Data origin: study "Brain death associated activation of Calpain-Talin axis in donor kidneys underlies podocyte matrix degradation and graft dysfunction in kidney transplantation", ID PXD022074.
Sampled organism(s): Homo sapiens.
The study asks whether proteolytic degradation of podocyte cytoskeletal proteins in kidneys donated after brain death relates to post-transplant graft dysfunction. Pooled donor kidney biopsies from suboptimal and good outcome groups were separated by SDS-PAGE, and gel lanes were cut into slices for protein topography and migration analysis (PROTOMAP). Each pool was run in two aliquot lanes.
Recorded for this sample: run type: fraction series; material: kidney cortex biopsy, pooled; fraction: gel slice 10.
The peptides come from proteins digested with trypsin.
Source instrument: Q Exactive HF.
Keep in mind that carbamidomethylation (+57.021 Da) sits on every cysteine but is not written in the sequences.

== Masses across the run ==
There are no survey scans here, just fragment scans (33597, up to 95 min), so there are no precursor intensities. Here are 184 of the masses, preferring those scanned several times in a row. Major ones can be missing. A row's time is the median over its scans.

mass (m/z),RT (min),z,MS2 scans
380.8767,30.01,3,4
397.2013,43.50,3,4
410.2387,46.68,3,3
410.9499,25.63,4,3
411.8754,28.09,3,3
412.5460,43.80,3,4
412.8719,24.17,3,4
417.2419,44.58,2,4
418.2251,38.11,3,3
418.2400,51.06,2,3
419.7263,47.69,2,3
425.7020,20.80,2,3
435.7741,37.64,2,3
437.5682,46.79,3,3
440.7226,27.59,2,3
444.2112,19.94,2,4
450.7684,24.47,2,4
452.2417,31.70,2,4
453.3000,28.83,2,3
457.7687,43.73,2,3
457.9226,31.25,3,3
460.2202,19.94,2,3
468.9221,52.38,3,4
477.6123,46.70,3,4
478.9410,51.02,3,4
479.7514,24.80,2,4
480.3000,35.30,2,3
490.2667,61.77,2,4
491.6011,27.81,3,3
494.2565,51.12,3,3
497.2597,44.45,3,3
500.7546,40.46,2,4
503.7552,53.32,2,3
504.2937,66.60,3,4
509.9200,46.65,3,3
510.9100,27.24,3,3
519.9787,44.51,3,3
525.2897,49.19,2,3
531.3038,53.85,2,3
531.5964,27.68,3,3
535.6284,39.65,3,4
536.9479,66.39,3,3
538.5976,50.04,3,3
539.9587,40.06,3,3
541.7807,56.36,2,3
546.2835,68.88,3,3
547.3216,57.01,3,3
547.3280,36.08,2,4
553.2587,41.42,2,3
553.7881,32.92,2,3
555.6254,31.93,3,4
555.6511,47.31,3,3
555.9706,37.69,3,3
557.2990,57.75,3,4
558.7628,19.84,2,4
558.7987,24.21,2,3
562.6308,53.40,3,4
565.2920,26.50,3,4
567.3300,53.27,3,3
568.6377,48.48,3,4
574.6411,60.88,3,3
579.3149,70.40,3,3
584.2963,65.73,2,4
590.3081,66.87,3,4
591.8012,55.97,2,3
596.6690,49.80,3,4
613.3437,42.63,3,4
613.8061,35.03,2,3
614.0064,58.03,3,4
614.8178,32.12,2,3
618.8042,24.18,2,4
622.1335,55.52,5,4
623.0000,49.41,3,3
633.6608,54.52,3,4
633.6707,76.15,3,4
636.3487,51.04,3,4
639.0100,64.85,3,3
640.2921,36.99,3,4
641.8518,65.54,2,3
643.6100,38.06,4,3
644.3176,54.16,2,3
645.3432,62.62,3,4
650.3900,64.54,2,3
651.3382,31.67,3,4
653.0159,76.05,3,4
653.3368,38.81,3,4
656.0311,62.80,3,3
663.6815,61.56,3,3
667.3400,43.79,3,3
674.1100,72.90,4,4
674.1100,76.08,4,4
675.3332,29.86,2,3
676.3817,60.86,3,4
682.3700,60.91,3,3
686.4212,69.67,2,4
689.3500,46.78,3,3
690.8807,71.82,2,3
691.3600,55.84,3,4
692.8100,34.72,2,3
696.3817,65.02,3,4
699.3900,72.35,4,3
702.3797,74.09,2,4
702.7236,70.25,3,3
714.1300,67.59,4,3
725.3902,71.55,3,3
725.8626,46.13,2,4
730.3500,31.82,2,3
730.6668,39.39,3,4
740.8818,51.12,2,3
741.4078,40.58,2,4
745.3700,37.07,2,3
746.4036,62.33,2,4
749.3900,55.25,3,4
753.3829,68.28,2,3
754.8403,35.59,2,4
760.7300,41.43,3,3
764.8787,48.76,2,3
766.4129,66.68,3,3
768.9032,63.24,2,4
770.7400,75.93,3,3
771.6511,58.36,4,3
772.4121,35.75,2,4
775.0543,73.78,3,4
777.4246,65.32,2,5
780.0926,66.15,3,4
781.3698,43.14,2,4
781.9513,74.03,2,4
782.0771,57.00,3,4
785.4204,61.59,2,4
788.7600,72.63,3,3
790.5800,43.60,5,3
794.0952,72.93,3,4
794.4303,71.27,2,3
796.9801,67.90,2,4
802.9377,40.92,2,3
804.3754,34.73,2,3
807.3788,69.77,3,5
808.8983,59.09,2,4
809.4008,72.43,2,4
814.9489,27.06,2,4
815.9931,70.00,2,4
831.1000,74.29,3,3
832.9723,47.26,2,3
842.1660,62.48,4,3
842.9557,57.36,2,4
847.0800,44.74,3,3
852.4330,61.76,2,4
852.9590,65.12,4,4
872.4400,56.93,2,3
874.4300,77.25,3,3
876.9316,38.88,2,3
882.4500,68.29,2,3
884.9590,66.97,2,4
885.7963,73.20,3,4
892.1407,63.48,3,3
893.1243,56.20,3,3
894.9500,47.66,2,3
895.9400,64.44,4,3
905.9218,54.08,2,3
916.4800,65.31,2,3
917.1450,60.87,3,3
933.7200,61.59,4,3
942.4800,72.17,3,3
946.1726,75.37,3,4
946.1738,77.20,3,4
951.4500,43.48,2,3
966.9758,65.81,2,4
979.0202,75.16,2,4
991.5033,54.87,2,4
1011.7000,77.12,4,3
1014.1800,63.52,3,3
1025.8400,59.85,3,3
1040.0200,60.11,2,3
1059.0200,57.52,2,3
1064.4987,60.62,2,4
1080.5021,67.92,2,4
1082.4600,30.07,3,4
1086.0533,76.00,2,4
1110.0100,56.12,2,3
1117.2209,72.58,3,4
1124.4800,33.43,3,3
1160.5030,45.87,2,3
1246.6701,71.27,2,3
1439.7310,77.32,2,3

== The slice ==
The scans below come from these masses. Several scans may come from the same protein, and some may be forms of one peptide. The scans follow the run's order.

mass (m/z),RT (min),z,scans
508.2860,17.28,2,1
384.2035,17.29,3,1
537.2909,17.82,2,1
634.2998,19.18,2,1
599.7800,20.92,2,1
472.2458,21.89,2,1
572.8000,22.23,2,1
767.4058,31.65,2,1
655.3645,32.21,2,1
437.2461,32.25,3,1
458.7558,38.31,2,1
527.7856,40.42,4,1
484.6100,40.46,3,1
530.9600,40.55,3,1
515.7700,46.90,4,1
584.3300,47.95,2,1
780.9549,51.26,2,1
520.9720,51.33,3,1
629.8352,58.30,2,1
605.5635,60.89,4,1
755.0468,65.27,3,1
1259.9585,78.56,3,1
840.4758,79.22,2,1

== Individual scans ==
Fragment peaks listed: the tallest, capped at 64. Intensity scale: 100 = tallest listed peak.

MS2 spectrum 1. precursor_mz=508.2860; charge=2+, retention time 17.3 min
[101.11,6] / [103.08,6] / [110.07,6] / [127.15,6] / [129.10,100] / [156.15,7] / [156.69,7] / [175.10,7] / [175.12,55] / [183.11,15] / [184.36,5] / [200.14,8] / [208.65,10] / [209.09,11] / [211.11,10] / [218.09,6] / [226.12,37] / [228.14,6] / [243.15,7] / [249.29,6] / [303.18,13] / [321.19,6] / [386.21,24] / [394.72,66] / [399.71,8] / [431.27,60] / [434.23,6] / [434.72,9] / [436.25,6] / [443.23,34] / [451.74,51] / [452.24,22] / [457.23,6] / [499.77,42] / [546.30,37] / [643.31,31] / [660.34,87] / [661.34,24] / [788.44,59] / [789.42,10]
Ions assigned:
| m/z | ion |
|---|---|
| 101.11 | immonium K |
| 175.12 | y(1) |
| 200.14 | a(2) |
| 211.11 | b(2)-NH3 |
| 228.14 | b(2) |
| 243.15 | int NK |
| 303.18 | y(2) |
| 386.21 | y(6)-NH3++ |
| 394.72 | y(6)++ |
| 431.27 | y(3) |
| 443.23 | y(7)-NH3++ |
| 451.74 | y(7)++ |
| 499.77 | parent-NH3++ |
| 546.30 | y(4) |
| 643.31 | y(5)-NH3 |
| 660.34 | y(5) |
| 788.44 | y(6) |
Call: LNKNDKQR (0.99)

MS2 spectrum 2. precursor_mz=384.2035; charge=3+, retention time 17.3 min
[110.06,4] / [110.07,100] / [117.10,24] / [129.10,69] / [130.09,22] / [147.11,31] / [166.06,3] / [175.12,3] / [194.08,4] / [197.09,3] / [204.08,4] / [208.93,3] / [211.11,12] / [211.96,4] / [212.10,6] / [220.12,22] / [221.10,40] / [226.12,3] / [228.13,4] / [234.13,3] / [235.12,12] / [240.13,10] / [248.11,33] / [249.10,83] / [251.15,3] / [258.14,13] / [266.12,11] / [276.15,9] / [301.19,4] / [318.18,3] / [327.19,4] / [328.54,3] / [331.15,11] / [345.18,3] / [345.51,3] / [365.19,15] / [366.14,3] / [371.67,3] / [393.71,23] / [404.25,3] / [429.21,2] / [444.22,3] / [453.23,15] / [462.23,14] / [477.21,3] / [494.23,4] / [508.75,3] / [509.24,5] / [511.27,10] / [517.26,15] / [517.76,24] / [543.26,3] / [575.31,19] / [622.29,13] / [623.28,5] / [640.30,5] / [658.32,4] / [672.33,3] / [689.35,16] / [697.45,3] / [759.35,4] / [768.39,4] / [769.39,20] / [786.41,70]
Ions assigned:
| m/z | ion |
|---|---|
| 110.07 | immonium H |
| 129.10 | y(1)-H2O |
| 130.09 | y(1)-NH3 |
| 147.11 | y(1) |
| 211.11 | b(2)-NH3 |
| 212.10 | int PN |
| 228.13 | b(2) |
| 235.12 | int HP |
| 258.14 | y(2)-H2O |
| 266.12 | int QH |
| 276.15 | y(2) |
| 345.18 | y(6)++ |
| 365.19 | b(3) |
| 393.71 | y(7)++ |
| 404.25 | y(3) |
| 429.21 | int GNKE |
| 453.23 | y(8)-H2O++ |
| 462.23 | y(8)++ |
| 494.23 | b(9)-NH3++ |
| 511.27 | int PNGNK |
| 517.26 | y(9)-H2O++ |
| 517.76 | y(9)-NH3++ |
| 575.31 | y(5) |
| 640.30 | int PNGNKE |
| 672.33 | y(6)-NH3 |
| 689.35 | y(6) |
| 768.39 | y(7)-H2O |
| 769.39 | y(7)-NH3 |
| 786.41 | y(7) |
Call: VQHPNGNKEK (0.99)

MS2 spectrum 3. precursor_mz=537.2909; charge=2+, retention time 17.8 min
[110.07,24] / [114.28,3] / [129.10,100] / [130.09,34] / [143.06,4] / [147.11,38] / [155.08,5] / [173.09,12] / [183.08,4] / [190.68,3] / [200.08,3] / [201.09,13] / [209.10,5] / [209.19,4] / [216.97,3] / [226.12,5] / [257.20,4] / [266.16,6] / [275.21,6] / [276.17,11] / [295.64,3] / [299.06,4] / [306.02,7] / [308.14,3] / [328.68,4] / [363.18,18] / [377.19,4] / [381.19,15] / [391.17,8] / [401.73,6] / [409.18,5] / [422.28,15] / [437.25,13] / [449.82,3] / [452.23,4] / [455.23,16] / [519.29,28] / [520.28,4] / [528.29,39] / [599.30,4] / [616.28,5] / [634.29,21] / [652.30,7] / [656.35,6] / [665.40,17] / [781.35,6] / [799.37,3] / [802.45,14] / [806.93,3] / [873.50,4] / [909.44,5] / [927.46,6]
Ions assigned:
| m/z | ion |
|---|---|
| 110.07 | immonium H |
| 129.10 | y(1)-H2O |
| 130.09 | y(1)-NH3 |
| 147.11 | y(1) |
| 173.09 | a(2) |
| 183.08 | b(2)-H2O |
| 201.09 | b(2) |
| 209.10 | int AH |
| 257.20 | y(2)-H2O |
| 266.16 | int HK |
| 275.21 | y(2) |
| 276.17 | int FK |
| 381.19 | a(4) |
| 391.17 | b(4)-H2O |
| 401.73 | y(6)++ |
| 409.18 | b(4) |
| 422.28 | y(3) |
| 437.25 | y(7)++ |
| 455.23 | b(8)-H2O++ |
| 519.29 | y(4)-H2O |
| 528.29 | parent-H2O++ |
| 634.29 | b(6)-H2O |
| 652.30 | b(6) |
| 665.40 | y(5) |
| 781.35 | b(7)-H2O |
| 799.37 | b(7) |
| 802.45 | y(6) |
| 873.50 | y(7) |
| 927.46 | b(8) |
Call: EAAHKDFKK (0.99)

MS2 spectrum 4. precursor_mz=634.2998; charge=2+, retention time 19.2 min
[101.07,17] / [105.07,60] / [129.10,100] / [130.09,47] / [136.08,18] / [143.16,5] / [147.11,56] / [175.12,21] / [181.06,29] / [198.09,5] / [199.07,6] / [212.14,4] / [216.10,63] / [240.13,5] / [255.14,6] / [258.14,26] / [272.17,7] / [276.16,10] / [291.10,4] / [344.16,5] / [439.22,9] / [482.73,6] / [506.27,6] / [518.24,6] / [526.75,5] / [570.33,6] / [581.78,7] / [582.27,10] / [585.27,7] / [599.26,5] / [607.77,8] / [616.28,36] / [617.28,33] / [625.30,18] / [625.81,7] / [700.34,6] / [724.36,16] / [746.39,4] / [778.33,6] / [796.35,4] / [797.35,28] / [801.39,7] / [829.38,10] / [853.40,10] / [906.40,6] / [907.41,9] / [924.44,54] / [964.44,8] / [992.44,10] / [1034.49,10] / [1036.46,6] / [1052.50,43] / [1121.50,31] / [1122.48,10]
Ions assigned:
| m/z | ion |
|---|---|
| 101.07 | immonium Q |
| 129.10 | y(1)-H2O |
| 130.09 | y(1)-NH3 |
| 136.08 | immonium Y |
| 147.11 | y(1) |
| 198.09 | b(2)-H2O |
| 199.07 | b(2)-NH3 |
| 216.10 | b(2) |
| 258.14 | y(2)-H2O |
| 276.16 | y(2) |
| 344.16 | b(3) |
| 439.22 | y(3) |
| 518.24 | y(8)-NH3++ |
| 526.75 | y(8)++ |
| 581.78 | y(9)-H2O++ |
| 582.27 | y(9)-NH3++ |
| 625.30 | parent-H2O++ |
| 700.34 | b(6) |
| 724.36 | y(5) |
| 801.39 | a(7) |
| 829.38 | b(7) |
| 853.40 | y(6) |
| 907.41 | y(7)-NH3 |
| 924.44 | y(7) |
| 992.44 | b(8) |
| 1034.49 | y(8)-H2O |
| 1052.50 | y(8) |
| 1121.50 | b(9) |
Call: SQQAEREYEK (0.99)

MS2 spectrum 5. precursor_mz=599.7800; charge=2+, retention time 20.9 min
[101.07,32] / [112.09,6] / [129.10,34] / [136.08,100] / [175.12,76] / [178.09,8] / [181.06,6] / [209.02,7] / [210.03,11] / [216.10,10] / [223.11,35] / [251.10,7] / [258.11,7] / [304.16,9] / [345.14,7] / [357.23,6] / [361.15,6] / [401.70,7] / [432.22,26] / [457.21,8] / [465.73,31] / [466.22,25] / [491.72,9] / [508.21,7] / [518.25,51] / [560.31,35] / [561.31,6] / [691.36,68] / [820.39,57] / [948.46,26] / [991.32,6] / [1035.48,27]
Ions assigned:
| m/z | ion |
|---|---|
| 101.07 | immonium Q |
| 112.09 | immonium R-NH3 |
| 136.08 | immonium Y |
| 175.12 | y(1) |
| 216.10 | int SQ |
| 223.11 | a(2) |
| 251.10 | b(2) |
| 258.11 | int QE |
| 304.16 | y(2) |
| 345.14 | int SQE |
| 361.15 | b(3)-H2O |
| 401.70 | y(6)-H2O++ |
| 432.22 | y(3) |
| 465.73 | y(7)-H2O++ |
| 466.22 | y(7)-NH3++ |
| 508.21 | b(4) |
| 518.25 | y(8)++ |
| 560.31 | y(4) |
| 691.36 | y(5) |
| 820.39 | y(6) |
| 948.46 | y(7) |
| 1035.48 | y(8) |
Call: YSQEMKQER (0.99)

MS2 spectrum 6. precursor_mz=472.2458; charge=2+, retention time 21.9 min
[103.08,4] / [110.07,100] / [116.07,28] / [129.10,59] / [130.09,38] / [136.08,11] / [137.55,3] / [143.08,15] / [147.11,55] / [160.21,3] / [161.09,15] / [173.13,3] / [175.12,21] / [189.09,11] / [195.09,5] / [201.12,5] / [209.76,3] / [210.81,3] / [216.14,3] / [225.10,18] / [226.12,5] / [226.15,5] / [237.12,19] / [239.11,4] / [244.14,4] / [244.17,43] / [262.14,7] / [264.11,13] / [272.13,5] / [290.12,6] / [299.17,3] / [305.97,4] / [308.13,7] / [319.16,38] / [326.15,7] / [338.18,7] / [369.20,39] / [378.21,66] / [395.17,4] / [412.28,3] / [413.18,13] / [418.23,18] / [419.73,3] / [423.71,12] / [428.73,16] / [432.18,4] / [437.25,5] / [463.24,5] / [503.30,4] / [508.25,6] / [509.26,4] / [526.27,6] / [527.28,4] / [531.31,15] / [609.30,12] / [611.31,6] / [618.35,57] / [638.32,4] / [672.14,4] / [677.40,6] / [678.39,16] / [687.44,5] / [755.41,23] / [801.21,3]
Ions assigned:
| m/z | ion |
|---|---|
| 110.07 | immonium H |
| 129.10 | y(1)-H2O |
| 130.09 | y(1)-NH3 |
| 147.11 | y(1) |
| 161.09 | a(2) |
| 173.13 | int SL-CO |
| 189.09 | b(2) |
| 201.12 | int SL |
| 225.10 | int HS |
| 239.11 | int TH |
| 262.14 | y(2) |
| 272.13 | int VGD |
| 308.13 | b(3)-H2O |
| 319.16 | y(3) |
| 326.15 | b(3) |
| 338.18 | int HSL |
| 369.20 | y(7)-H2O++ |
| 378.21 | y(7)++ |
| 395.17 | b(4)-H2O |
| 413.18 | b(4) |
| 418.23 | y(4) |
| 419.73 | y(8)-H2O++ |
| 428.73 | y(8)++ |
| 437.25 | int HSLV |
| 463.24 | parent-H2O++ |
| 508.25 | b(5)-H2O |
| 526.27 | b(5) |
| 531.31 | y(5) |
| 618.35 | y(6) |
| 755.41 | y(7) |
Call: STHSLVGDK (0.99)

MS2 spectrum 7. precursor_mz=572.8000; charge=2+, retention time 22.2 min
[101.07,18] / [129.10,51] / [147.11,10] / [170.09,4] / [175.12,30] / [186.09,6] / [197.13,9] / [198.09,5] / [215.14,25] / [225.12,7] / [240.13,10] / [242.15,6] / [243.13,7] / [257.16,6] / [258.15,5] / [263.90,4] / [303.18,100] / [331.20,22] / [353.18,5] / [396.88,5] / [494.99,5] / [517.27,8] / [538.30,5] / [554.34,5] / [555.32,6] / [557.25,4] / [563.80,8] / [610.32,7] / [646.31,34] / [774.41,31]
Ions assigned:
| m/z | ion |
|---|---|
| 101.07 | immonium Q |
| 175.12 | y(1) |
| 215.14 | a(2) |
| 225.12 | b(2)-H2O |
| 240.13 | int KE-H2O |
| 242.15 | int LQ |
| 243.13 | b(2) |
| 257.16 | int QK |
| 258.15 | int KE |
| 303.18 | y(2) |
| 353.18 | b(3)-H2O |
| 517.27 | y(4) |
| 563.80 | parent-H2O++ |
| 610.32 | b(5)-H2O |
| 646.31 | y(5) |
| 774.41 | y(6) |
Call: ELQKEVDQR (0.99)

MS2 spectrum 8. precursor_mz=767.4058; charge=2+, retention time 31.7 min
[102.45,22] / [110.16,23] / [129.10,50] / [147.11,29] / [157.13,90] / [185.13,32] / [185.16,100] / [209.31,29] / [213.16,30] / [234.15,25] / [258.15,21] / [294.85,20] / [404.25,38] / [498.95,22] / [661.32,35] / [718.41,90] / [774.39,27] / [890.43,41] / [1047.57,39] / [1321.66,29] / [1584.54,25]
Ions assigned:
| m/z | ion |
|---|---|
| 129.10 | y(1)-H2O |
| 147.11 | y(1) |
| 185.16 | a(2) |
| 213.16 | b(2) |
| 258.15 | y(2)-H2O |
| 404.25 | y(3) |
| 661.32 | y(11)++ |
| 718.41 | y(6) |
| 1047.57 | y(9) |
| 1321.66 | y(11) |
Call: VLNCDTISQVKEK (0.90)

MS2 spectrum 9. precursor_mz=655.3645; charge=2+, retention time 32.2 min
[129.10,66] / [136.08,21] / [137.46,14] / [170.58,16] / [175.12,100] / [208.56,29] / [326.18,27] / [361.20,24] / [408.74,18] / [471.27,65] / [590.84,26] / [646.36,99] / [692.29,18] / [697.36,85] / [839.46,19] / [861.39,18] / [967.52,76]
Ions assigned:
| m/z | ion |
|---|---|
| 175.12 | y(1) |
| 326.18 | y(3)-NH3 |
| 471.27 | y(5) |
| 590.84 | y(11)++ |
| 646.36 | parent-H2O++ |
| 697.36 | y(7) |
| 839.46 | b(7) |
| 967.52 | b(9) |
Call: ELTRLPEGAPAR (0.90)

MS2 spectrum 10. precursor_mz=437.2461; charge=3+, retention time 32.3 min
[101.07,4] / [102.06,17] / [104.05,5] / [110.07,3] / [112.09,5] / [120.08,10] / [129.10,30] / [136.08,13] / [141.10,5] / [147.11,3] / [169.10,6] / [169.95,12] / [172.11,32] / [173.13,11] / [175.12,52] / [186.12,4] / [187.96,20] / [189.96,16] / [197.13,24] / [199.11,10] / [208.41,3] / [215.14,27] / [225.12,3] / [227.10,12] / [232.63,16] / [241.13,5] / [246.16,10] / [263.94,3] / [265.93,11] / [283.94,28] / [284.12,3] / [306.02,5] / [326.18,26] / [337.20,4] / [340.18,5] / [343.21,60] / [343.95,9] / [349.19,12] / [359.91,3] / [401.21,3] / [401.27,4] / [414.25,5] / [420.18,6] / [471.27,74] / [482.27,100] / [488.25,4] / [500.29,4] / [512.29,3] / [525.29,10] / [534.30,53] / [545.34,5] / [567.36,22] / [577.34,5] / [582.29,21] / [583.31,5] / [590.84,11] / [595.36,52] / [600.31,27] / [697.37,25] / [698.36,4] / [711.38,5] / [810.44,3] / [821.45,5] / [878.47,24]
Same neutral mass as scan 9, in a different charge state and at about the same time. Recurring here: scan 9's y(1), y(5), y(7) and y(11)++.
Ions assigned:
| m/z | ion |
|---|---|
| 102.06 | a(1) |
| 112.09 | immonium R-NH3 |
| 141.10 | int AP-CO |
| 169.10 | int AP |
| 172.11 | y(3)++ |
| 175.12 | y(1) |
| 199.11 | int PE-CO |
| 215.14 | a(2) |
| 225.12 | b(2)-H2O |
| 227.10 | int PE |
| 246.16 | y(2) |
| 284.12 | int PEG |
| 326.18 | y(3)-NH3 |
| 340.18 | y(7)-H2O++ |
| 343.21 | y(3) |
| 349.19 | y(7)++ |
| 414.25 | y(4) |
| 471.27 | y(5) |
| 482.27 | b(4)-H2O |
| 500.29 | b(4) |
| 525.29 | y(10)-H2O++ |
| 534.30 | y(10)++ |
| 582.29 | y(6)-H2O |
| 590.84 | y(11)++ |
| 595.36 | b(5)-H2O |
| 600.31 | y(6) |
| 697.37 | y(7) |
| 810.44 | y(8) |
| 821.45 | b(7)-H2O |
| 878.47 | b(8)-H2O |
Call: ELTRLPEGAPAR (0.99)

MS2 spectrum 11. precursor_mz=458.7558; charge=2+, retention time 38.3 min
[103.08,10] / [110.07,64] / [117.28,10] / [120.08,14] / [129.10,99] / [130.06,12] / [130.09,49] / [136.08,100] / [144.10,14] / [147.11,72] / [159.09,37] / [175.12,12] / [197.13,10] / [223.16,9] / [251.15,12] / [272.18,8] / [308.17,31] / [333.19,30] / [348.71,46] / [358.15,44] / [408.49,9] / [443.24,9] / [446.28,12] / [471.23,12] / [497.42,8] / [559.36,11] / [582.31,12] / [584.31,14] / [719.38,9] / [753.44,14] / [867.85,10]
Ions assigned:
| m/z | ion |
|---|---|
| 110.07 | immonium H |
| 129.10 | y(1)-H2O |
| 130.09 | y(1)-NH3 |
| 136.08 | immonium Y |
| 147.11 | y(1) |
| 159.09 | immonium W |
| 223.16 | int HL-CO |
| 251.15 | int HL |
| 308.17 | int GHL |
| 333.19 | y(2) |
| 348.71 | y(5)++ |
| 358.15 | b(3) |
| 443.24 | a(4) |
| 446.28 | y(3) |
| 471.23 | b(4) |
| 559.36 | y(4) |
| 584.31 | b(5) |
| 753.44 | y(6) |
Call: YGHLLWK (0.99)

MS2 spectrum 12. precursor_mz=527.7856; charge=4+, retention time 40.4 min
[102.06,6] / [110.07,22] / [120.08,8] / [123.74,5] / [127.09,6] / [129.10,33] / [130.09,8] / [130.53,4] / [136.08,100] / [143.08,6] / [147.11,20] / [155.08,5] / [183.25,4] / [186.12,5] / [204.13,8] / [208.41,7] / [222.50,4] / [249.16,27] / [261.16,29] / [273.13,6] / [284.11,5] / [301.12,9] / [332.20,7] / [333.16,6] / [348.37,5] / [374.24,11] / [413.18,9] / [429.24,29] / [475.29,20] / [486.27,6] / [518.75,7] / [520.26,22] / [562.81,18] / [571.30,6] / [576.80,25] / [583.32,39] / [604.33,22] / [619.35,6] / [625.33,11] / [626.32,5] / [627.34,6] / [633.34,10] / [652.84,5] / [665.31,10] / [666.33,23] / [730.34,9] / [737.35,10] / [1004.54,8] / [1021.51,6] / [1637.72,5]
Ions assigned:
| m/z | ion |
|---|---|
| 110.07 | immonium H |
| 129.10 | y(1)-H2O |
| 130.09 | y(1)-NH3 |
| 147.11 | y(1) |
| 186.12 | y(2)-H2O |
| 204.13 | y(2) |
| 332.20 | y(4) |
| 413.18 | b(4) |
| 429.24 | y(5) |
| 520.26 | b(10)++ |
| 576.80 | b(11)++ |
| 583.32 | y(7) |
| 625.33 | b(6) |
| 633.34 | b(12)++ |
| 730.34 | y(8) |
| 1021.51 | b(10)-H2O |
Call: STHSLVGDKNIILM[+15.9949]GPPGAGK (0.98)

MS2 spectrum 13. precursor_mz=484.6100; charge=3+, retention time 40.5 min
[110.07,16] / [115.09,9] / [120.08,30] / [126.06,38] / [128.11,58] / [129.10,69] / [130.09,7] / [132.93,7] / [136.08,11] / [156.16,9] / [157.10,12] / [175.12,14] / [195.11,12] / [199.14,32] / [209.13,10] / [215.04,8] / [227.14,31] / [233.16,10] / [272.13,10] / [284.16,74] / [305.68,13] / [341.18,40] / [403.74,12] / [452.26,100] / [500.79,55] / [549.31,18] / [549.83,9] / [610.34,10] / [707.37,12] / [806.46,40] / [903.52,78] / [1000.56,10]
Ions assigned:
| m/z | ion |
|---|---|
| 110.07 | immonium H |
| 128.11 | a(1) |
| 175.12 | y(1) |
| 195.11 | int PP |
| 199.14 | a(2) |
| 209.13 | b(2)-H2O |
| 227.14 | b(2) |
| 284.16 | b(3) |
| 305.68 | y(5)++ |
| 403.74 | y(7)++ |
| 452.26 | y(8)++ |
| 500.79 | y(9)++ |
| 610.34 | y(5) |
| 806.46 | y(7) |
| 903.52 | y(8) |
| 1000.56 | y(9) |
Call: [+42.0106]-LAGAPPPPVHAINR (0.85)

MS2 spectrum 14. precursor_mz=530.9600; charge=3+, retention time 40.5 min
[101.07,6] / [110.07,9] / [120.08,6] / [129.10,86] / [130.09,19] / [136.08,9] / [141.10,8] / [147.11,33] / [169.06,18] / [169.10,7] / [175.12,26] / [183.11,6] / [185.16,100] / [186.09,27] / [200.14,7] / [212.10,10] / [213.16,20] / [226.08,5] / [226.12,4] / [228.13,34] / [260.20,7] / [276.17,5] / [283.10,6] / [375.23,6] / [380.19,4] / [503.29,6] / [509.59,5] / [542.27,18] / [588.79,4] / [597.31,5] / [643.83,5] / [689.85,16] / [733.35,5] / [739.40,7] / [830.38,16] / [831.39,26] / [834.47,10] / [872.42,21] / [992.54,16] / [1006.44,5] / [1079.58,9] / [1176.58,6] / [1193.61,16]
Ions assigned:
| m/z | ion |
|---|---|
| 101.07 | immonium Q |
| 129.10 | y(1)-H2O |
| 130.09 | y(1)-NH3 |
| 147.11 | y(1) |
| 185.16 | a(2) |
| 186.09 | int GQ |
| 213.16 | b(2) |
| 260.20 | y(2) |
| 588.79 | y(11)-NH3++ |
| 597.31 | y(11)++ |
| 689.85 | y(13)++ |
| 739.40 | y(14)++ |
| 834.47 | y(7) |
| 992.54 | y(9) |
| 1079.58 | y(10) |
| 1176.58 | y(11)-NH3 |
| 1193.61 | y(11) |
Call: IVGQNSGTSMKDLLK (0.90)

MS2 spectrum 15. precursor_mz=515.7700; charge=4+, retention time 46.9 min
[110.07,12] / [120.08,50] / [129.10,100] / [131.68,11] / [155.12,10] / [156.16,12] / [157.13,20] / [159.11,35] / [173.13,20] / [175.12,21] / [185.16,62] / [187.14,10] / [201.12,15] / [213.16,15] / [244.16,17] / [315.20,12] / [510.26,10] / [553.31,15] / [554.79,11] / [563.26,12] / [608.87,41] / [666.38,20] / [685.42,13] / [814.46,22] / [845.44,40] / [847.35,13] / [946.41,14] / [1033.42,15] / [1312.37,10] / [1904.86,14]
Ions assigned: none made
Call: not identified

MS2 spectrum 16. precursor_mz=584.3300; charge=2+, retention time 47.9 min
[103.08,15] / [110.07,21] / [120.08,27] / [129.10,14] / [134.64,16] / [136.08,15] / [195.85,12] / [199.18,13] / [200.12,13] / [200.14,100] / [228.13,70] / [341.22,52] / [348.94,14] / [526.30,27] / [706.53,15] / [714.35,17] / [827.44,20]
Ions assigned:
| m/z | ion |
|---|---|
| 129.10 | y(1)-H2O |
| 200.14 | a(2) |
| 228.13 | b(2) |
| 341.22 | b(3) |
| 526.30 | y(6) |
| 714.35 | y(8) |
| 827.44 | y(9) |
Call: NIILMGPPGAGK (0.90)

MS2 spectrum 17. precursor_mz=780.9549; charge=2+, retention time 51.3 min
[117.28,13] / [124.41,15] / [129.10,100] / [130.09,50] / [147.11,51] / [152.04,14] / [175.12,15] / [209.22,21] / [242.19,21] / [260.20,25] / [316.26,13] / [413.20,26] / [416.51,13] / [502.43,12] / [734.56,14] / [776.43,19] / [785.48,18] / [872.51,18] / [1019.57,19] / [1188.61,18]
Ions assigned:
| m/z | ion |
|---|---|
| 129.10 | y(1)-H2O |
| 130.09 | y(1)-NH3 |
| 147.11 | y(1) |
| 242.19 | b(2) |
| 260.20 | y(2) |
| 413.20 | int PSID |
| 776.43 | b(7) |
| 785.48 | y(7) |
| 872.51 | y(8) |
| 1019.57 | y(9) |
| 1188.61 | b(11) |
Call: KLAQTFSPSIDILK (0.99)

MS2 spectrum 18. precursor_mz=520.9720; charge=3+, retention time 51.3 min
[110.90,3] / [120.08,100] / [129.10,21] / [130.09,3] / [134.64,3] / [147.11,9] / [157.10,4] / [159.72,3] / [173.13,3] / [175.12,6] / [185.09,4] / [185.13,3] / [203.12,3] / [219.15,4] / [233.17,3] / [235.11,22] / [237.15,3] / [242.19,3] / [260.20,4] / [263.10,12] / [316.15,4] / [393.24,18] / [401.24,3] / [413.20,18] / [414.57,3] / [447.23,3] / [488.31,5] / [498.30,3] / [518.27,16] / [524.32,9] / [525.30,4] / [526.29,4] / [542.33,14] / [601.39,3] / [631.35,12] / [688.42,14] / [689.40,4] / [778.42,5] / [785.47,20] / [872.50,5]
The same neutral mass as scan 17, in a different charge state and at about the same time. The peaks in common include scan 17's b(2), y(1), y(2), y(7) and y(8).
Ions assigned:
| m/z | ion |
|---|---|
| 120.08 | immonium F |
| 129.10 | y(1)-H2O |
| 130.09 | y(1)-NH3 |
| 147.11 | y(1) |
| 157.10 | int SP-CO |
| 185.09 | int SP |
| 185.13 | int LA |
| 235.11 | int FS |
| 242.19 | b(2) |
| 260.20 | y(2) |
| 316.15 | int SID |
| 393.24 | y(7)++ |
| 413.20 | int PSID |
| 488.31 | y(4) |
| 524.32 | b(5)-H2O |
| 525.30 | b(5)-NH3 |
| 526.29 | int PSIDI |
| 542.33 | b(5) |
| 601.39 | y(5) |
| 688.42 | y(6) |
| 689.40 | b(6) |
| 785.47 | y(7) |
| 872.50 | y(8) |
Call: KLAQTFSPSIDILK (0.99)

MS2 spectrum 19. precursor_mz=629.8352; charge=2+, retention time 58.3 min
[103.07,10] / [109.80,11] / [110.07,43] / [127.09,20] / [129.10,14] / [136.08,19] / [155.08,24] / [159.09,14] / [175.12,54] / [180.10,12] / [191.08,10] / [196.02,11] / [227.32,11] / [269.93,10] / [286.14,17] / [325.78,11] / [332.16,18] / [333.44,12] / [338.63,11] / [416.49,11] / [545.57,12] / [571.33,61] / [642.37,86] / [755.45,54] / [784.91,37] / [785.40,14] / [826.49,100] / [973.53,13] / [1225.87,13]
Ions assigned:
| m/z | ion |
|---|---|
| 159.09 | immonium W |
| 175.12 | y(1) |
| 286.14 | b(3) |
| 332.16 | int IM[+15.9949]A |
| 571.33 | y(4) |
| 642.37 | y(5) |
| 755.45 | y(6) |
| 826.49 | y(7) |
| 973.53 | y(8) |
Call: GDIM[+15.9949]AIAPWIR (0.99)

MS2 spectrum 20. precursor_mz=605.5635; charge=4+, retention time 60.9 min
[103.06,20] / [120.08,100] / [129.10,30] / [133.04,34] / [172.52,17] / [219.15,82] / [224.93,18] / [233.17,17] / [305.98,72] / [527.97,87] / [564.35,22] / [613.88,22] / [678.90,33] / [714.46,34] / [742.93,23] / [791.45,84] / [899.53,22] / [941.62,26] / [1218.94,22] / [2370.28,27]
Ions assigned:
| m/z | ion |
|---|---|
| 120.08 | immonium F |
| 133.04 | immonium C(cam) |
| 219.15 | a(2) |
| 527.97 | y(14)+++ |
| 564.35 | y(10)++ |
| 613.88 | y(11)++ |
| 714.46 | y(6) |
| 742.93 | y(13)++ |
| 791.45 | y(14)++ |
| 941.62 | y(8) |
Call: VFCESGASPEEVADKVLNAIKR (0.90)

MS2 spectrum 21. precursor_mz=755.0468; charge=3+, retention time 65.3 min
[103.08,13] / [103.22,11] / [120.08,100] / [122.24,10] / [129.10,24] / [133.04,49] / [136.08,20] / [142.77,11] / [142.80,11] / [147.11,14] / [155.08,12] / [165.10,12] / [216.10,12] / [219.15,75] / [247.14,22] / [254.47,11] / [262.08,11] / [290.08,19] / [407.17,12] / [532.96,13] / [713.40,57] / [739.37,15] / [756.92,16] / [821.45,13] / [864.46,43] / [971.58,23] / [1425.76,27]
Ions assigned:
| m/z | ion |
|---|---|
| 120.08 | immonium F |
| 129.10 | y(1)-H2O |
| 133.04 | immonium C(cam) |
| 147.11 | y(1) |
| 216.10 | int SGA |
| 219.15 | a(2) |
| 247.14 | b(2) |
| 290.08 | int CE |
| 407.17 | b(3) |
| 713.40 | y(13)++ |
| 756.92 | y(14)++ |
| 864.46 | y(17)++ |
| 971.58 | y(9) |
Call: VFCESGASPEEVADKVLNAIK (0.90)

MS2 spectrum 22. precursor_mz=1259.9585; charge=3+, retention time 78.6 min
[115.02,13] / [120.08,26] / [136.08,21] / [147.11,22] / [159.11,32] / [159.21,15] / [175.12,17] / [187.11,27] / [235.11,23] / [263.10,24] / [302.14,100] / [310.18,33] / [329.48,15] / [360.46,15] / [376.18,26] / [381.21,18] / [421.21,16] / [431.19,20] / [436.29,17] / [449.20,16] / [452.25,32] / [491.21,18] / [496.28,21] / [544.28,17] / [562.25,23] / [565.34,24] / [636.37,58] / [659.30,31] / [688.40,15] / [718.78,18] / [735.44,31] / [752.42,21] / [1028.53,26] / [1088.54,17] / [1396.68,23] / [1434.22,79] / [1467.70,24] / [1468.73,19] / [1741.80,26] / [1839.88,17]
Ions assigned:
| m/z | ion |
|---|---|
| 120.08 | immonium F |
| 136.08 | immonium Y |
| 147.11 | y(1) |
| 159.11 | a(2) |
| 187.11 | b(2) |
| 235.11 | int AY |
| 263.10 | int DF |
| 302.14 | b(3) |
| 310.18 | y(2) |
| 381.21 | y(3) |
| 421.21 | a(4) |
| 431.19 | b(4)-H2O |
| 449.20 | b(4) |
| 452.25 | y(4) |
| 491.21 | int DFLD |
| 496.28 | int PGILD |
| 544.28 | b(5)-H2O |
| 565.34 | y(5) |
| 636.37 | y(6) |
| 659.30 | b(6)-H2O |
| 735.44 | y(7) |
| 1396.68 | y(13) |
| 1434.22 | y(27)++ |
| 1467.70 | y(14) |
Call: SVDFLDAYPGILDQKFEVSSVADCLDSAVALAAYK (0.90)

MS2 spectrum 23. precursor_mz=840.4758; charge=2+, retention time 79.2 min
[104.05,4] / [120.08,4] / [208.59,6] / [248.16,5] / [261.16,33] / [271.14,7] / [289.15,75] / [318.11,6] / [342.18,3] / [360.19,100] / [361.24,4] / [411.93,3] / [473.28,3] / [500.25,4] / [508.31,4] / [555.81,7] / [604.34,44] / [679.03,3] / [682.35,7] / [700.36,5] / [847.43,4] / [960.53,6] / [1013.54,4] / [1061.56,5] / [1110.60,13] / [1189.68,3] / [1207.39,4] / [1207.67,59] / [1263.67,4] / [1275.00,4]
Ions assigned:
| m/z | ion |
|---|---|
| 120.08 | immonium F |
| 248.16 | y(2) |
| 261.16 | a(2) |
| 271.14 | b(2)-H2O |
| 289.15 | b(2) |
| 342.18 | b(3)-H2O |
| 360.19 | b(3) |
| 361.24 | y(3) |
| 473.28 | b(4) |
| 500.25 | int PPSFA |
| 508.31 | y(4) |
| 555.81 | y(10)++ |
| 604.34 | y(11)++ |
| 1207.67 | y(11) |
Call: [+42.0106]-VFAIPPSFASIFLTK (0.80)

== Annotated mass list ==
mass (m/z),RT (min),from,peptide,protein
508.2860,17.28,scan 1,LNKNDKQR,THNSL1
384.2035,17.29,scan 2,VQHPNGNKEK,IGHM
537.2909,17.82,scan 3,EAAHKDFKK,FMR1
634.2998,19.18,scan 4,SQQAEREYEK,PLXNB2
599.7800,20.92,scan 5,YSQEMKQER,TRIP10
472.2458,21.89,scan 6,STHSLVGDK,THNSL1
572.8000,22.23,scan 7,ELQKEVDQR,TRIP10
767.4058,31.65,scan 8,VLNCDTISQVKEK,PLXNB2
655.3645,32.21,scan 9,ELTRLPEGAPAR,KBTBD11
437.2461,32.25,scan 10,ELTRLPEGAPAR,KBTBD11
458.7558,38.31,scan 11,YGHLLWK,MTIF2
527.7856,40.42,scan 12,STHSLVGDKNIILM[+15.9949]GPPGAGK,THNSL1
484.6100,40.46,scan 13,[+42.0106]-LAGAPPPPVHAINR,SLC23A1
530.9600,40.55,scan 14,IVGQNSGTSMKDLLK,THNSL1
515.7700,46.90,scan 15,no label,-
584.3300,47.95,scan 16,NIILMGPPGAGK,THNSL1
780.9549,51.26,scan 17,KLAQTFSPSIDILK,THNSL1
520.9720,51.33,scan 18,KLAQTFSPSIDILK,THNSL1
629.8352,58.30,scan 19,GDIM[+15.9949]AIAPWIR,SLC23A1
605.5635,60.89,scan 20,VFCESGASPEEVADKVLNAIKR,THNSL1
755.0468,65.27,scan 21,VFCESGASPEEVADKVLNAIK,THNSL1
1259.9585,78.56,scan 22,SVDFLDAYPGILDQKFEVSSVADCLDSAVALAAYK,ACOX3
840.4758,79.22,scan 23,[+42.0106]-VFAIPPSFASIFLTK (uncertain),"IGHM (or a close relative), if the peptide is right"

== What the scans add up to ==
- Scans 1, 6, 12, 14, 16, 17, 18, 20 and 21: 8 peptides of Threonine synthase-like 1 (THNSL1, Q8IYQ7). These scans cover residues 48-68, 173-187, 201-222, 393-400 and 555-568 of its 743 residues.
- Scans 4 and 8: 2 peptides of Plexin-B2 (PLXNB2, O15031). These scans cover residues 1224-1233 and 1481-1493 of its 1838 residues.
- Scans 5 and 7: 2 peptides of Cdc42-interacting protein 4 (TRIP10, Q15642). These scans cover residues 105-113 and 413-421 of its 601 residues.
- Scans 13 and 19: 2 peptides of Solute carrier family 23 member 1 (SLC23A1, Q9UHI7). These scans cover residues 294-304 and 345-358 of its 598 residues.